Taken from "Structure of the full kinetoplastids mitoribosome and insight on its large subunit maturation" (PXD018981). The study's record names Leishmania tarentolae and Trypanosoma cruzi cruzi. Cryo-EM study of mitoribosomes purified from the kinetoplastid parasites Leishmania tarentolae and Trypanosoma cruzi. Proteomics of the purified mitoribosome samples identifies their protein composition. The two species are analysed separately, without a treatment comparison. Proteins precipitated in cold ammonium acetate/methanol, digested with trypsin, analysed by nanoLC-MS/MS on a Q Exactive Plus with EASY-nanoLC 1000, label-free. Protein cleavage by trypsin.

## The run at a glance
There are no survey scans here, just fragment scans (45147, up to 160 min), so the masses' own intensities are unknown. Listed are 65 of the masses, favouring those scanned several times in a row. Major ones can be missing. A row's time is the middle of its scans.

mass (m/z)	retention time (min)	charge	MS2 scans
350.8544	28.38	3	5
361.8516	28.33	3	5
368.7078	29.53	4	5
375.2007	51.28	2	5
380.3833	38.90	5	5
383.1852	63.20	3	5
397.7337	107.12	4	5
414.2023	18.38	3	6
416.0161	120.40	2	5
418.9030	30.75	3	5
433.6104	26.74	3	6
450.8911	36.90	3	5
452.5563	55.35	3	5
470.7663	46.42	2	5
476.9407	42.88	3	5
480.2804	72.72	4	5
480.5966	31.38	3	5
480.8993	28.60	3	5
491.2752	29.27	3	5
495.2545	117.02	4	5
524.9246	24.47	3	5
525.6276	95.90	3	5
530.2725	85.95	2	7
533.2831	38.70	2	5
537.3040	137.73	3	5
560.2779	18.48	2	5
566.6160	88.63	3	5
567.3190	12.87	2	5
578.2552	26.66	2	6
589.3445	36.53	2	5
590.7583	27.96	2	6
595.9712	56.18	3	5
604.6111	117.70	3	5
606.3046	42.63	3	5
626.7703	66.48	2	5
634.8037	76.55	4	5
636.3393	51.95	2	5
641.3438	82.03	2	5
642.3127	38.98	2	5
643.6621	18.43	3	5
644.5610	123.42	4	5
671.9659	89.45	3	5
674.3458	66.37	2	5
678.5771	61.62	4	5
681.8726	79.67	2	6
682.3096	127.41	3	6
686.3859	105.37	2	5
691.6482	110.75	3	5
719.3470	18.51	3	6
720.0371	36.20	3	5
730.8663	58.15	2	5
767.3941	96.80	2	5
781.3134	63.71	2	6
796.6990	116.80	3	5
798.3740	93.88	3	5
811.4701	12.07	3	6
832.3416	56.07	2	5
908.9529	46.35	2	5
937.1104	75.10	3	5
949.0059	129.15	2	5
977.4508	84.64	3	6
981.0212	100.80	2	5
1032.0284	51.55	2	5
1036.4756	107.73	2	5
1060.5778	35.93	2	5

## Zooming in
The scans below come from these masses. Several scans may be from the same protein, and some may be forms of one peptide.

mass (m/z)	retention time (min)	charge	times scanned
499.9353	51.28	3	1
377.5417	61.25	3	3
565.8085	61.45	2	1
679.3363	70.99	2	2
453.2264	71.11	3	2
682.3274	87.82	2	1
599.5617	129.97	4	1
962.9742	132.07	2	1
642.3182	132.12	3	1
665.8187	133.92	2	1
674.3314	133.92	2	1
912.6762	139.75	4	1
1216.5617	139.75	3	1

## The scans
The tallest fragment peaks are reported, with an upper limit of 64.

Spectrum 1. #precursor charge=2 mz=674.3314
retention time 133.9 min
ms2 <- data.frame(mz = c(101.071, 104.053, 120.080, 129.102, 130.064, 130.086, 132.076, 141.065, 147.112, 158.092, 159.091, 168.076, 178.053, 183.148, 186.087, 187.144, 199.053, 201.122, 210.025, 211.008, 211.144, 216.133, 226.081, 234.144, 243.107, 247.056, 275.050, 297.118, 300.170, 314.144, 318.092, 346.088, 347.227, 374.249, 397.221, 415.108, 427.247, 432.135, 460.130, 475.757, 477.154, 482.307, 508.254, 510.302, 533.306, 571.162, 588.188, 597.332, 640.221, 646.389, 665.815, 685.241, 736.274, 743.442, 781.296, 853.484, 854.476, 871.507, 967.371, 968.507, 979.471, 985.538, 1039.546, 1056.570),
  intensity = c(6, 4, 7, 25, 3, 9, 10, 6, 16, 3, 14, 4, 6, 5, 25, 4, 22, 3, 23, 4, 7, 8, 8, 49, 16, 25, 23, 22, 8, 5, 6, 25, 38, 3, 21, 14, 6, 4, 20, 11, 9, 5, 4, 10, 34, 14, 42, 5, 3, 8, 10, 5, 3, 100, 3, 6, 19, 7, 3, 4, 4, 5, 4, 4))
Peak identities:
immonium Q 101.071
immonium M 104.053
y1-H2O 129.102
y1-NH3 130.086
y1 147.112
AN-CO internal 158.092
immonium W 159.091
PL-CO internal 183.148
AN internal 186.087
LS internal 201.122
PL internal 211.144
y2-H2O 216.133
y2 234.144
NQ internal 243.107
LW internal 300.170
ANQ internal 314.144
y3 347.227
PLW internal 397.221
y7-H2O^2 427.247
b4-NH3 460.130
b4 477.154
PLWL internal 510.302
y4 533.306
b5-NH3 588.188
y5 646.389
p-NH3^2 665.815
b6-NH3 685.241
y6 743.442
y7-H2O 853.484
y7-NH3 854.476
y7 871.507
y8-NH3 968.507
y8 985.538
y9-NH3 1039.546
y9 1056.570
Suggested sequence: C[+57.0215]MANQPLWLSK [high, 99%]
Source protein: Uncharacterized protein (ECC02_004708, A0A7J6Y5Y5, Trypanosoma cruzi)

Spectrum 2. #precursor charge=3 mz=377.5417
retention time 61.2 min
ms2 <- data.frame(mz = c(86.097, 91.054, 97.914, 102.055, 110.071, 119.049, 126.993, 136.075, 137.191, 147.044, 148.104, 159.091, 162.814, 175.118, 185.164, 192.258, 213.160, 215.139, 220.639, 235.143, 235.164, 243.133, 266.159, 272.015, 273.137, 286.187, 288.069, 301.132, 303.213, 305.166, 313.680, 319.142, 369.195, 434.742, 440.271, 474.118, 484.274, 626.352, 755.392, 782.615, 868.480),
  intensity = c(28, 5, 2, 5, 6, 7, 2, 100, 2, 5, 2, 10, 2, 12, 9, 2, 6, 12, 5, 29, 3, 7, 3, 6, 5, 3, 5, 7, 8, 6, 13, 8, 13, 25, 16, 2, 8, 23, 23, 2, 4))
Peak identities:
immonium L/I 86.097
immonium E 102.055
immonium H 110.071
immonium Y 136.075
immonium W 159.091
y1 175.118
VL-CO internal 185.164
VL internal 213.160
LE-CO internal 215.139
y3^2 220.639
a2 235.143
LE internal 243.133
HK internal 266.159
y2-NH3 286.187
y2 303.213
y4-NH3^2 305.166
y4^2 313.680
y5-H2O^2 369.195
y6^2 434.742
y3 440.271
y7^2 484.274
y4 626.352
y5 755.392
y6 868.480
Suggested sequence: YVLEWHKR [high, 99%]
Source protein: Uncharacterized protein (ECC02_004708, A0A7J6Y5Y5, Trypanosoma cruzi)

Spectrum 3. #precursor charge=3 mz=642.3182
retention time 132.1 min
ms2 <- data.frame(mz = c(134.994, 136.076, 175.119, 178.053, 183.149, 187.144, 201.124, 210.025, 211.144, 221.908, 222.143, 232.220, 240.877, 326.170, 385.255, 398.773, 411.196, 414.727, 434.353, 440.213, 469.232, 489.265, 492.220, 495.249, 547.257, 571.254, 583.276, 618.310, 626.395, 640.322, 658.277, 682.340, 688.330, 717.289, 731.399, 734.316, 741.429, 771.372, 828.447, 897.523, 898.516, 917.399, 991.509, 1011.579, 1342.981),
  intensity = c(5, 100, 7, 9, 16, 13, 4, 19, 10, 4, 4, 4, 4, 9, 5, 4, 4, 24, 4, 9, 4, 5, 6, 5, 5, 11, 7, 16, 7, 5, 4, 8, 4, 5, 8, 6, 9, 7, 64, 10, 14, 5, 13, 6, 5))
Peak identities:
immonium Y 136.076
PL-CO internal 183.149
b2 201.124
PL internal 211.144
PLD internal 326.170
y7^2 414.727
PLDN internal 440.213
PLEE internal 469.232
y4 489.265
PLDNM internal 571.254
PLEEN internal 583.276
y5 618.310
PLEENV internal 682.340
y6 731.399
PLDNMY internal 734.316
b7 771.372
y7 828.447
b8-NH3 917.399
y8 991.509
Suggested sequence: LSPLDNMYYPLEENVK [high, 99%]
Source protein: Uncharacterized protein (ECC02_004708, A0A7J6Y5Y5, Trypanosoma cruzi)

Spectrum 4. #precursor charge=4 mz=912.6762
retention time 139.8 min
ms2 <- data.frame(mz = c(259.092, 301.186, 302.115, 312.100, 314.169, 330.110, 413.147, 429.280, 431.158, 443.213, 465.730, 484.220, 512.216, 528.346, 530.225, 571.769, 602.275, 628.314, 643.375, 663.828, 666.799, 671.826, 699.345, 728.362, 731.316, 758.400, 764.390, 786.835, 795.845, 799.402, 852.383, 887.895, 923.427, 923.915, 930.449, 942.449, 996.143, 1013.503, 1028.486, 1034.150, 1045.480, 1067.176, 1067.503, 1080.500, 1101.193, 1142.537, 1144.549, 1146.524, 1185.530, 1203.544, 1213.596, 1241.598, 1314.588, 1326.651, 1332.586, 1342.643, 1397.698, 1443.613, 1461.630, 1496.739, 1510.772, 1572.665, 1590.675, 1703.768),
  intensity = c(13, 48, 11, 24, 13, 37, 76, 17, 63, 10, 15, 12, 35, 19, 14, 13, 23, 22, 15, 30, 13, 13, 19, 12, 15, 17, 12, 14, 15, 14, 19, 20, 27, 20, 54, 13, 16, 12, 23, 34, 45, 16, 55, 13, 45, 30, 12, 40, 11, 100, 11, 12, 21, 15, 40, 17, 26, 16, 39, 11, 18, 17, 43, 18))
Peak identities:
EE internal 259.092
y3 301.186
EIA internal 314.169
b3-H2O 330.110
y4 429.280
b4-H2O 431.158
LEAE internal 443.213
y9^2 465.730
y5 528.346
b5-H2O 530.225
y12^2 602.275
y6 643.375
y13^2 666.799
b12-H2O^2 671.826
y14^2 731.316
y7 758.400
y15-H2O^2 786.835
y15^2 795.845
y16^2 852.383
y17^2 887.895
y18^2 923.427
y9 930.449
y29^3 1034.150
y10 1045.480
y30^3 1067.176
y30^3+i 1067.503
y32^3 1144.549
y11 1146.524
y12-H2O 1185.530
y12 1203.544
y13-H2O 1314.588
y13 1332.586
b12-H2O 1342.643
y14-H2O 1443.613
y14 1461.630
y15-H2O 1572.665
y15 1590.675
y16 1703.768
Suggested sequence: ESMTVDDEIARLEAELAALEEEGTDGDDDVKGPK [high, 99%]
Source protein: Uncharacterized protein (ECC02_004708, A0A7J6Y5Y5, Trypanosoma cruzi)

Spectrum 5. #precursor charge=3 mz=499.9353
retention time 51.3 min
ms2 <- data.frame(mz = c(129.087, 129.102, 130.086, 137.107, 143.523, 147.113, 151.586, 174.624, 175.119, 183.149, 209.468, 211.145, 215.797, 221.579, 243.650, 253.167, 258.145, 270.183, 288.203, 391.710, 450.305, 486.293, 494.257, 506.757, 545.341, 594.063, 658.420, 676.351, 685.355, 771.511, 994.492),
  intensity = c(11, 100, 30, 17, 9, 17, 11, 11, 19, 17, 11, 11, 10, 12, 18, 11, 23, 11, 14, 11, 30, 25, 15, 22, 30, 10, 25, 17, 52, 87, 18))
Peak identities:
y1-H2O 129.102
y1-NH3 130.086
y1 147.113
y4^2 243.650
y2-H2O 258.145
b7^2 391.710
y4 486.293
p-NH3^3 494.257
b9^2 506.757
b12^2 676.351
b6 685.355
b9-H2O 994.492
Suggested sequence: KDRLDGPETPLEK [fairly high, 90%]
Source protein: Uncharacterized protein (ECC02_004708, A0A7J6Y5Y5, Trypanosoma cruzi)

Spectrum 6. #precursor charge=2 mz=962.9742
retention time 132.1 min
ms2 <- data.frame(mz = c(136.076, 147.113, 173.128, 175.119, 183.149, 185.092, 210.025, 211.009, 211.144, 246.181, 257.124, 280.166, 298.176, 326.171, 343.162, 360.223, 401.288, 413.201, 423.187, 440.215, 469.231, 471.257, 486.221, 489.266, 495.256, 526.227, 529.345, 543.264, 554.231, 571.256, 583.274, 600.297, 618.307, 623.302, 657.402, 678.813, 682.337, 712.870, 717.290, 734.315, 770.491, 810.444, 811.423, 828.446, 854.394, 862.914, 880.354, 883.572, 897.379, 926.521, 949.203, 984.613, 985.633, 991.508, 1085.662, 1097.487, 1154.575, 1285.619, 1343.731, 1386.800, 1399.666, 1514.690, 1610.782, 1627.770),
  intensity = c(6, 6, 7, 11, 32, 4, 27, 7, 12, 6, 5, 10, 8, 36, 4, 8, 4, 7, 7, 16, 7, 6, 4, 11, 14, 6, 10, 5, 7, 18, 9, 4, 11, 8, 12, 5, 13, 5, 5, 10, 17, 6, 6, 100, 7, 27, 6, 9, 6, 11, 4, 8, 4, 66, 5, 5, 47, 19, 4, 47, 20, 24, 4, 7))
Same neutral mass as scan 3, in a different charge state and at about the same time. Recurring here: scan 3's y4, y5, y7 and y8.
Peak identities:
immonium Y 136.076
y1 147.113
a2 173.128
PL-CO internal 183.149
SP internal 185.092
PL internal 211.144
y2 246.181
b3-H2O 280.166
b3 298.176
PLD internal 326.171
LDN internal 343.162
y3 360.223
SPLD internal 413.201
PLDN internal 440.215
PLEE internal 469.231
y4-H2O 471.257
LEEN internal 486.221
y4 489.266
PLDNM internal 571.256
PLEEN internal 583.274
y5-H2O 600.297
y5 618.307
b6-NH3 623.302
PLEENV internal 682.337
PLDNMY internal 734.315
y7-H2O 810.444
y7-NH3 811.423
y7 828.446
y14-NH3^2 854.394
y14^2 862.914
y8 991.508
b9 1097.487
y9 1154.575
y10 1285.619
y11 1399.666
y12 1514.690
y13 1627.770
Suggested sequence: LSPLDNMYYPLEENVK [high, 99%]
Source protein: Uncharacterized protein (ECC02_004708, A0A7J6Y5Y5, Trypanosoma cruzi)

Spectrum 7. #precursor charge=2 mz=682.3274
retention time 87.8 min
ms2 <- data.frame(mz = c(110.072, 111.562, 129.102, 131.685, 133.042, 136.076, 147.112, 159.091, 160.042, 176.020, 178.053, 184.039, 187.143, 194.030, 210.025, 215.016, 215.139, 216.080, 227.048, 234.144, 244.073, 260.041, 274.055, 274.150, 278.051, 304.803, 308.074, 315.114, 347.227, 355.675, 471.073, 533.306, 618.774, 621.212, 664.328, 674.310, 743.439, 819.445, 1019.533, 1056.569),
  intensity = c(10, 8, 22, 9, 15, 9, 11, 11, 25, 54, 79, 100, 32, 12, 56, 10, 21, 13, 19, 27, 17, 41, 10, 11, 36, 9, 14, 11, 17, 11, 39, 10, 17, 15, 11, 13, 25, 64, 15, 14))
Compared with scan 1, this peptide measures about 15.99 Da heavier. Recurring here: scan 1's y1, y2, y3, y4, y6 and y9.
Peak identities:
y1-H2O 129.102
a1 133.042
y1 147.112
immonium W 159.091
y2 234.144
b2-CH4SO 244.073
b2 308.074
y3 347.227
y4 533.306
b5 621.212
y6 743.439
y9 1056.569
Suggested sequence: C[+57.0215]M[+15.9949]ANQPLWLSK [high, 99%]
Source protein: Uncharacterized protein (ECC02_004708, A0A7J6Y5Y5, Trypanosoma cruzi)

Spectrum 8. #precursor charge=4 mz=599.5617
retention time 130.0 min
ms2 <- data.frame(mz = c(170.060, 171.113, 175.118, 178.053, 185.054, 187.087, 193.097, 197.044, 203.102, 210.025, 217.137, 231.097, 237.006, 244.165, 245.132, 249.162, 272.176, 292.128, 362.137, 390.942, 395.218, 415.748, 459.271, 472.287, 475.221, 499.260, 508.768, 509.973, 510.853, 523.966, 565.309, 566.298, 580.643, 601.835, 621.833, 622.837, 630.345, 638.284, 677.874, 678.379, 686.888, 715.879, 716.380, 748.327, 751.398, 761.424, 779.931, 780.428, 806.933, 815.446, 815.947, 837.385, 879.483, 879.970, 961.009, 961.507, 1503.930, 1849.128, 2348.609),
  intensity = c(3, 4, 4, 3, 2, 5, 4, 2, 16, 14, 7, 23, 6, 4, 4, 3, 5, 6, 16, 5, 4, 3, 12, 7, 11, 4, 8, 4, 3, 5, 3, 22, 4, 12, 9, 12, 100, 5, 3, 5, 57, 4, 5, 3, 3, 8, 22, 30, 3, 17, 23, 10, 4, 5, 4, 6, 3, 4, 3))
Peak identities:
LG internal 171.113
a2 203.102
ML-CO internal 217.137
b2 231.097
y2 244.165
ML internal 245.132
YQ internal 292.128
b3 362.137
y7^2 459.271
b4 475.221
y10^2 601.835
y11-NH3^2 621.833
y11^2 630.345
b5 638.284
y12-H2O^2 677.874
y12-NH3^2 678.379
y12^2 686.888
b6-H2O 748.327
y6 761.424
y13^2 779.931
y13^2+i 780.428
y14-NH3^2 806.933
y14^2 815.446
y14^2+i 815.947
b7 837.385
y15^2 879.483
y16^2 961.009
y16^2+i 961.507
Suggested sequence: TEMLYQAWLGGLDRPYTRPK [high, 99%]
Source protein: Uncharacterized protein (ECC02_004708, A0A7J6Y5Y5, Trypanosoma cruzi)

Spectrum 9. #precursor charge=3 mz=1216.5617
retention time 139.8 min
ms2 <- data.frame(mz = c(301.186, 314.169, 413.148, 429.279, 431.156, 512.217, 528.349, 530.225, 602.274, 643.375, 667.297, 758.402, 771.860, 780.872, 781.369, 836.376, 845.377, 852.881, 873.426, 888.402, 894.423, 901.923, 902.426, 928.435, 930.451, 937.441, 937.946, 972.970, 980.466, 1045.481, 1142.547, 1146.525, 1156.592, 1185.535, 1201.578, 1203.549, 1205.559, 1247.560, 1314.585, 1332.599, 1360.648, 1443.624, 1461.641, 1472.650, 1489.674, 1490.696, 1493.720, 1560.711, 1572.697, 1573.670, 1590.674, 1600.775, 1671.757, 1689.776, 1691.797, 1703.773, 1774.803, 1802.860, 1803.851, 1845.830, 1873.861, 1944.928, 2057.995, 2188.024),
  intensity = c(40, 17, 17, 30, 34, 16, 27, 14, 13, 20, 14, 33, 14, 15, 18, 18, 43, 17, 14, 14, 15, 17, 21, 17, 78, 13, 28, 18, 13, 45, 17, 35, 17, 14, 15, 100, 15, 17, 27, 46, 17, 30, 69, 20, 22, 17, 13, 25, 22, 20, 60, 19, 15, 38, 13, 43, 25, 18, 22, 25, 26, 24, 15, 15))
The same neutral mass as scan 4, at another charge and at about the same time. Recurring here: that scan's y10, y11, y12, y12^2, y13, y14, y15 and y16.
Peak identities:
y3 301.186
EIA internal 314.169
y4 429.279
b4-H2O 431.156
y5 528.349
b5-H2O 530.225
y12^2 602.274
y6 643.375
y7 758.402
b14-H2O^2 771.860
b14^2 780.872
b14^2+i 781.369
b15-H2O^2 836.376
b15^2 845.377
y8 873.426
b16^2 901.923
b16^2+i 902.426
b17-H2O^2 928.435
y9 930.451
b17^2 937.441
b17^2+i 937.946
b18^2 972.970
y10 1045.481
y11 1146.525
y12-H2O 1185.535
y12 1203.549
b11 1247.560
y13-H2O 1314.585
y13 1332.599
b12 1360.648
y14-H2O 1443.624
y14 1461.641
b13-NH3 1472.650
b13 1489.674
b14 1560.711
y15-H2O 1572.697
y15-NH3 1573.670
y15 1590.674
b15-H2O 1671.757
b15 1689.776
y16 1703.773
y17 1774.803
b16 1802.860
b16+i 1803.851
y18 1845.830
b17 1873.861
b18 1944.928
b19 2057.995
Suggested sequence: ESMTVDDEIARLEAELAALEEEGTDGDDDVKGPK [high, 99%]
Source protein: Uncharacterized protein (ECC02_004708, A0A7J6Y5Y5, Trypanosoma cruzi)

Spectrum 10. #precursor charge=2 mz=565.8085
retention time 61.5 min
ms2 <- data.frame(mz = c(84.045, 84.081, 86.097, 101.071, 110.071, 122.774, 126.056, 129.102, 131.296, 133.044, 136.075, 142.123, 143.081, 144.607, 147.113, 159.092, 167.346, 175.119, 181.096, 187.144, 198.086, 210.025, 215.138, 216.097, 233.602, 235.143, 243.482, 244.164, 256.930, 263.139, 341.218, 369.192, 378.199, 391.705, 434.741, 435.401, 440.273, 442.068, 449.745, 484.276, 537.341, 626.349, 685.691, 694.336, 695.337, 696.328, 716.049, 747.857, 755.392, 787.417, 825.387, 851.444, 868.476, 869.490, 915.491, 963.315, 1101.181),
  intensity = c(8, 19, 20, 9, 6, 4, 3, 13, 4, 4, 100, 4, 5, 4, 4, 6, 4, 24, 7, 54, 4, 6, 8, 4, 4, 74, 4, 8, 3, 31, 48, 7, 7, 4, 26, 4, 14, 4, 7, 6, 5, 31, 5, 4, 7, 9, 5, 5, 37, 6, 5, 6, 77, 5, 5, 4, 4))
The same neutral mass as scan 2, in a different charge state and at about the same time. Shared peaks include scan 2's y1, y3, y4, y5, y6, y6^2 and y7^2.
Peak identities:
immonium E-H2O 84.045
immonium K-NH3 84.081
immonium L/I 86.097
immonium H 110.071
immonium Y 136.075
immonium W 159.092
y1 175.119
a2 235.143
b2 263.139
y5-H2O^2 369.192
y5^2 378.199
y6^2 434.741
y3 440.273
y7^2 484.276
y4 626.349
y5 755.392
y6-NH3 851.444
y6 868.476
Suggested sequence: YVLEWHKR [high, 99%]
Source protein: Uncharacterized protein (ECC02_004708, A0A7J6Y5Y5, Trypanosoma cruzi)

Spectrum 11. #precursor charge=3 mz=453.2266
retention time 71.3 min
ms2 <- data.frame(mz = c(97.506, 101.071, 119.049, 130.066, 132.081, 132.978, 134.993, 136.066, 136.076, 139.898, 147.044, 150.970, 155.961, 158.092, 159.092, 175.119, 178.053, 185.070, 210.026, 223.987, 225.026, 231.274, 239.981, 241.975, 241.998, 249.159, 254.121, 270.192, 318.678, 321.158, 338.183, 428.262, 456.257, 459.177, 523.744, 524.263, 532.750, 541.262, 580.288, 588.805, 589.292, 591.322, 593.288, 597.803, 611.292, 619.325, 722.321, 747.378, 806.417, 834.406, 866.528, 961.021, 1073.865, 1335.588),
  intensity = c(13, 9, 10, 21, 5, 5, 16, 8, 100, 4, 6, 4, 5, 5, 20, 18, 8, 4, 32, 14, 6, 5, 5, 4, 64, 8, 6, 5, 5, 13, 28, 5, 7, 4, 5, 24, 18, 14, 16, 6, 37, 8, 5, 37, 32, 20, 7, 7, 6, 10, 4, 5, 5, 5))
Peak identities:
immonium Q 101.071
immonium Y 136.076
y1-NH3 158.092
immonium W 159.092
y1 175.119
a2 249.159
y3-NH3^2 254.121
LR internal 270.192
y2-NH3 321.158
y2 338.183
LRGE internal 456.257
y3 524.263
y8-NH3^2 532.750
y8^2 541.262
y9-H2O^2 588.805
y9-NH3^2 589.292
a5 591.322
y4-H2O 593.288
y9^2 597.803
y4 611.292
b5 619.325
y5-NH3 722.321
b6 747.378
a7 806.417
b7 834.406
Suggested sequence: YLRGEQSWYR [high, 99%]
Source protein: Uncharacterized protein (ECC02_004708, A0A7J6Y5Y5, Trypanosoma cruzi)

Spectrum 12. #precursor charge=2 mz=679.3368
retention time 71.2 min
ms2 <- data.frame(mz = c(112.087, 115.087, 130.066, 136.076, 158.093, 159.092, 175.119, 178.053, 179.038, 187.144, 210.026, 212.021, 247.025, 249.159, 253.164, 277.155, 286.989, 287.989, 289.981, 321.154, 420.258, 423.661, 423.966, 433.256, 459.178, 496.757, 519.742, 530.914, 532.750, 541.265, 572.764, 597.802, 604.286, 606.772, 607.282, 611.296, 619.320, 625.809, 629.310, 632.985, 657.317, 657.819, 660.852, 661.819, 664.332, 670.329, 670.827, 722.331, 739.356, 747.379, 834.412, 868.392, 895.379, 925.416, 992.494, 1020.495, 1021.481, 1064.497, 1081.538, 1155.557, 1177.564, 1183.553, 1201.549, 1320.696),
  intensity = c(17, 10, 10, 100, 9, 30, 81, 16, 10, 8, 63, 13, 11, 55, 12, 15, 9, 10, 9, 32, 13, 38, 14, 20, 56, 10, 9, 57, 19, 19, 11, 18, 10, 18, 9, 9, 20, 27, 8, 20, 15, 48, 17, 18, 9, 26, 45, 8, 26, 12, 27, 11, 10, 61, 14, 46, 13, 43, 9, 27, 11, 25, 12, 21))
The same neutral mass as scan 11, at another charge and at about the same time. Shared peaks include scan 11's b5, b6, b7, y1, y4, y8^2 and y9^2.
Peak identities:
immonium R-NH3 112.087
immonium Y 136.076
y1-NH3 158.093
immonium W 159.092
y1 175.119
a2 249.159
b2 277.155
y2-NH3 321.154
b3 433.256
y8-NH3^2 532.750
y8^2 541.265
y9^2 597.802
y4 611.296
b5 619.320
p-H2O^2 670.329
p-NH3^2 670.827
y5-NH3 722.331
y5 739.356
b6 747.379
b7 834.412
y6 868.392
y7 925.416
a8 992.494
b8 1020.495
y8-NH3 1064.497
a9 1155.557
y9-NH3 1177.564
b9 1183.553
Suggested sequence: YLRGEQSWYR [high, 99%]
Source protein: Uncharacterized protein (ECC02_004708, A0A7J6Y5Y5, Trypanosoma cruzi)

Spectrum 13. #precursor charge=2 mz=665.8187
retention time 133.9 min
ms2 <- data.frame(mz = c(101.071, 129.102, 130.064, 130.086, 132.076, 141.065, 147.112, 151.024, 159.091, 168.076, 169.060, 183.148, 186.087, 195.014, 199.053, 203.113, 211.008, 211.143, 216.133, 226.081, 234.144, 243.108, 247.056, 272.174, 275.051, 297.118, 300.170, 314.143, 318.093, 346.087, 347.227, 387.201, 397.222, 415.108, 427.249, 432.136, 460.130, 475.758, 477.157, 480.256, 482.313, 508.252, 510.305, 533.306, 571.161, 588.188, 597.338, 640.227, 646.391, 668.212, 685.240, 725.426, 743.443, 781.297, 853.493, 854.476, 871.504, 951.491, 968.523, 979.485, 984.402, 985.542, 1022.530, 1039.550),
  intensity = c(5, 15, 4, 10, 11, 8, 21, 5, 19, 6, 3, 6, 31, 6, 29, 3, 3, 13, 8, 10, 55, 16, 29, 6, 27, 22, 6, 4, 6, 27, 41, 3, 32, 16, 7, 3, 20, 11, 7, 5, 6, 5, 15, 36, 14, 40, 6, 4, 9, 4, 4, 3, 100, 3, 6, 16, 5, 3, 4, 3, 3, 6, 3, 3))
Compared with scan 1, the neutral mass is about 17.03 Da lighter. Shared peaks include scan 1's y1, y2, y3, y4, y5, y6, y7 and y8. Moved by the same mass: scan 1's b4 to 460.130.
Peak identities:
immonium Q 101.071
y1-H2O 129.102
y1-NH3 130.086
y1 147.112
immonium W 159.091
PL-CO internal 183.148
AN internal 186.087
PL internal 211.143
y2-H2O 216.133
y2 234.144
NQ internal 243.108
a2 247.056
LW-CO internal 272.174
b2 275.051
LW internal 300.170
ANQ internal 314.143
a3 318.093
b3 346.087
y3 347.227
WLS internal 387.201
PLW internal 397.222
y7-H2O^2 427.249
a4 432.136
b4 460.130
PLWL internal 510.305
y4 533.306
b5-NH3 571.161
b5 588.188
PLWLS internal 597.338
y5 646.391
b6-NH3 668.212
b6 685.240
y6-H2O 725.426
y6 743.443
b7-NH3 781.297
y7-H2O 853.493
y7-NH3 854.476
y7 871.504
y8-NH3 968.523
b8 984.402
y8 985.542
y9-NH3 1039.550
Suggested sequence: C[+39.9949]MANQPLWLSK [medium, 75%]
Source protein: Uncharacterized protein (ECC02_004708, A0A7J6Y5Y5, Trypanosoma cruzi), if the peptide is right

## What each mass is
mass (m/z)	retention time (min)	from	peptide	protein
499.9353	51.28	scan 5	KDRLDGPETPLEK	Uncharacterized protein (A0A7J6Y5Y5)
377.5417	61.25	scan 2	YVLEWHKR	Uncharacterized protein (A0A7J6Y5Y5)
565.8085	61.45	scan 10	YVLEWHKR	Uncharacterized protein (A0A7J6Y5Y5)
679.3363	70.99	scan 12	YLRGEQSWYR	Uncharacterized protein (A0A7J6Y5Y5)
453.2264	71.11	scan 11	YLRGEQSWYR	Uncharacterized protein (A0A7J6Y5Y5)
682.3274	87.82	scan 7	C[+57.0215]M[+15.9949]ANQPLWLSK	Uncharacterized protein (A0A7J6Y5Y5)
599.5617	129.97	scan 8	TEMLYQAWLGGLDRPYTRPK	Uncharacterized protein (A0A7J6Y5Y5)
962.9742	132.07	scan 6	LSPLDNMYYPLEENVK	Uncharacterized protein (A0A7J6Y5Y5)
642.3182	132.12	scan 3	LSPLDNMYYPLEENVK	Uncharacterized protein (A0A7J6Y5Y5)
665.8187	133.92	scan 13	C[+39.9949]MANQPLWLSK (uncertain)	Uncharacterized protein (A0A7J6Y5Y5), if the peptide is right
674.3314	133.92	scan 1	C[+57.0215]MANQPLWLSK	Uncharacterized protein (A0A7J6Y5Y5)
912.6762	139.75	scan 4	ESMTVDDEIARLEAELAALEEEGTDGDDDVKGPK	Uncharacterized protein (A0A7J6Y5Y5)
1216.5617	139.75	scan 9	ESMTVDDEIARLEAELAALEEEGTDGDDDVKGPK	Uncharacterized protein (A0A7J6Y5Y5)

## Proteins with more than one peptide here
- Scans 1, 2, 3, 4, 5, 6, 7, 8, 9, 10, 11 and 12: 7 peptides of Uncharacterized protein (ECC02_004708, A0A7J6Y5Y5, Trypanosoma cruzi). These scans cover residues 43-73, 80-100, 189-214 and 264-297 of its 299 residues. Scan 13 may belong here too.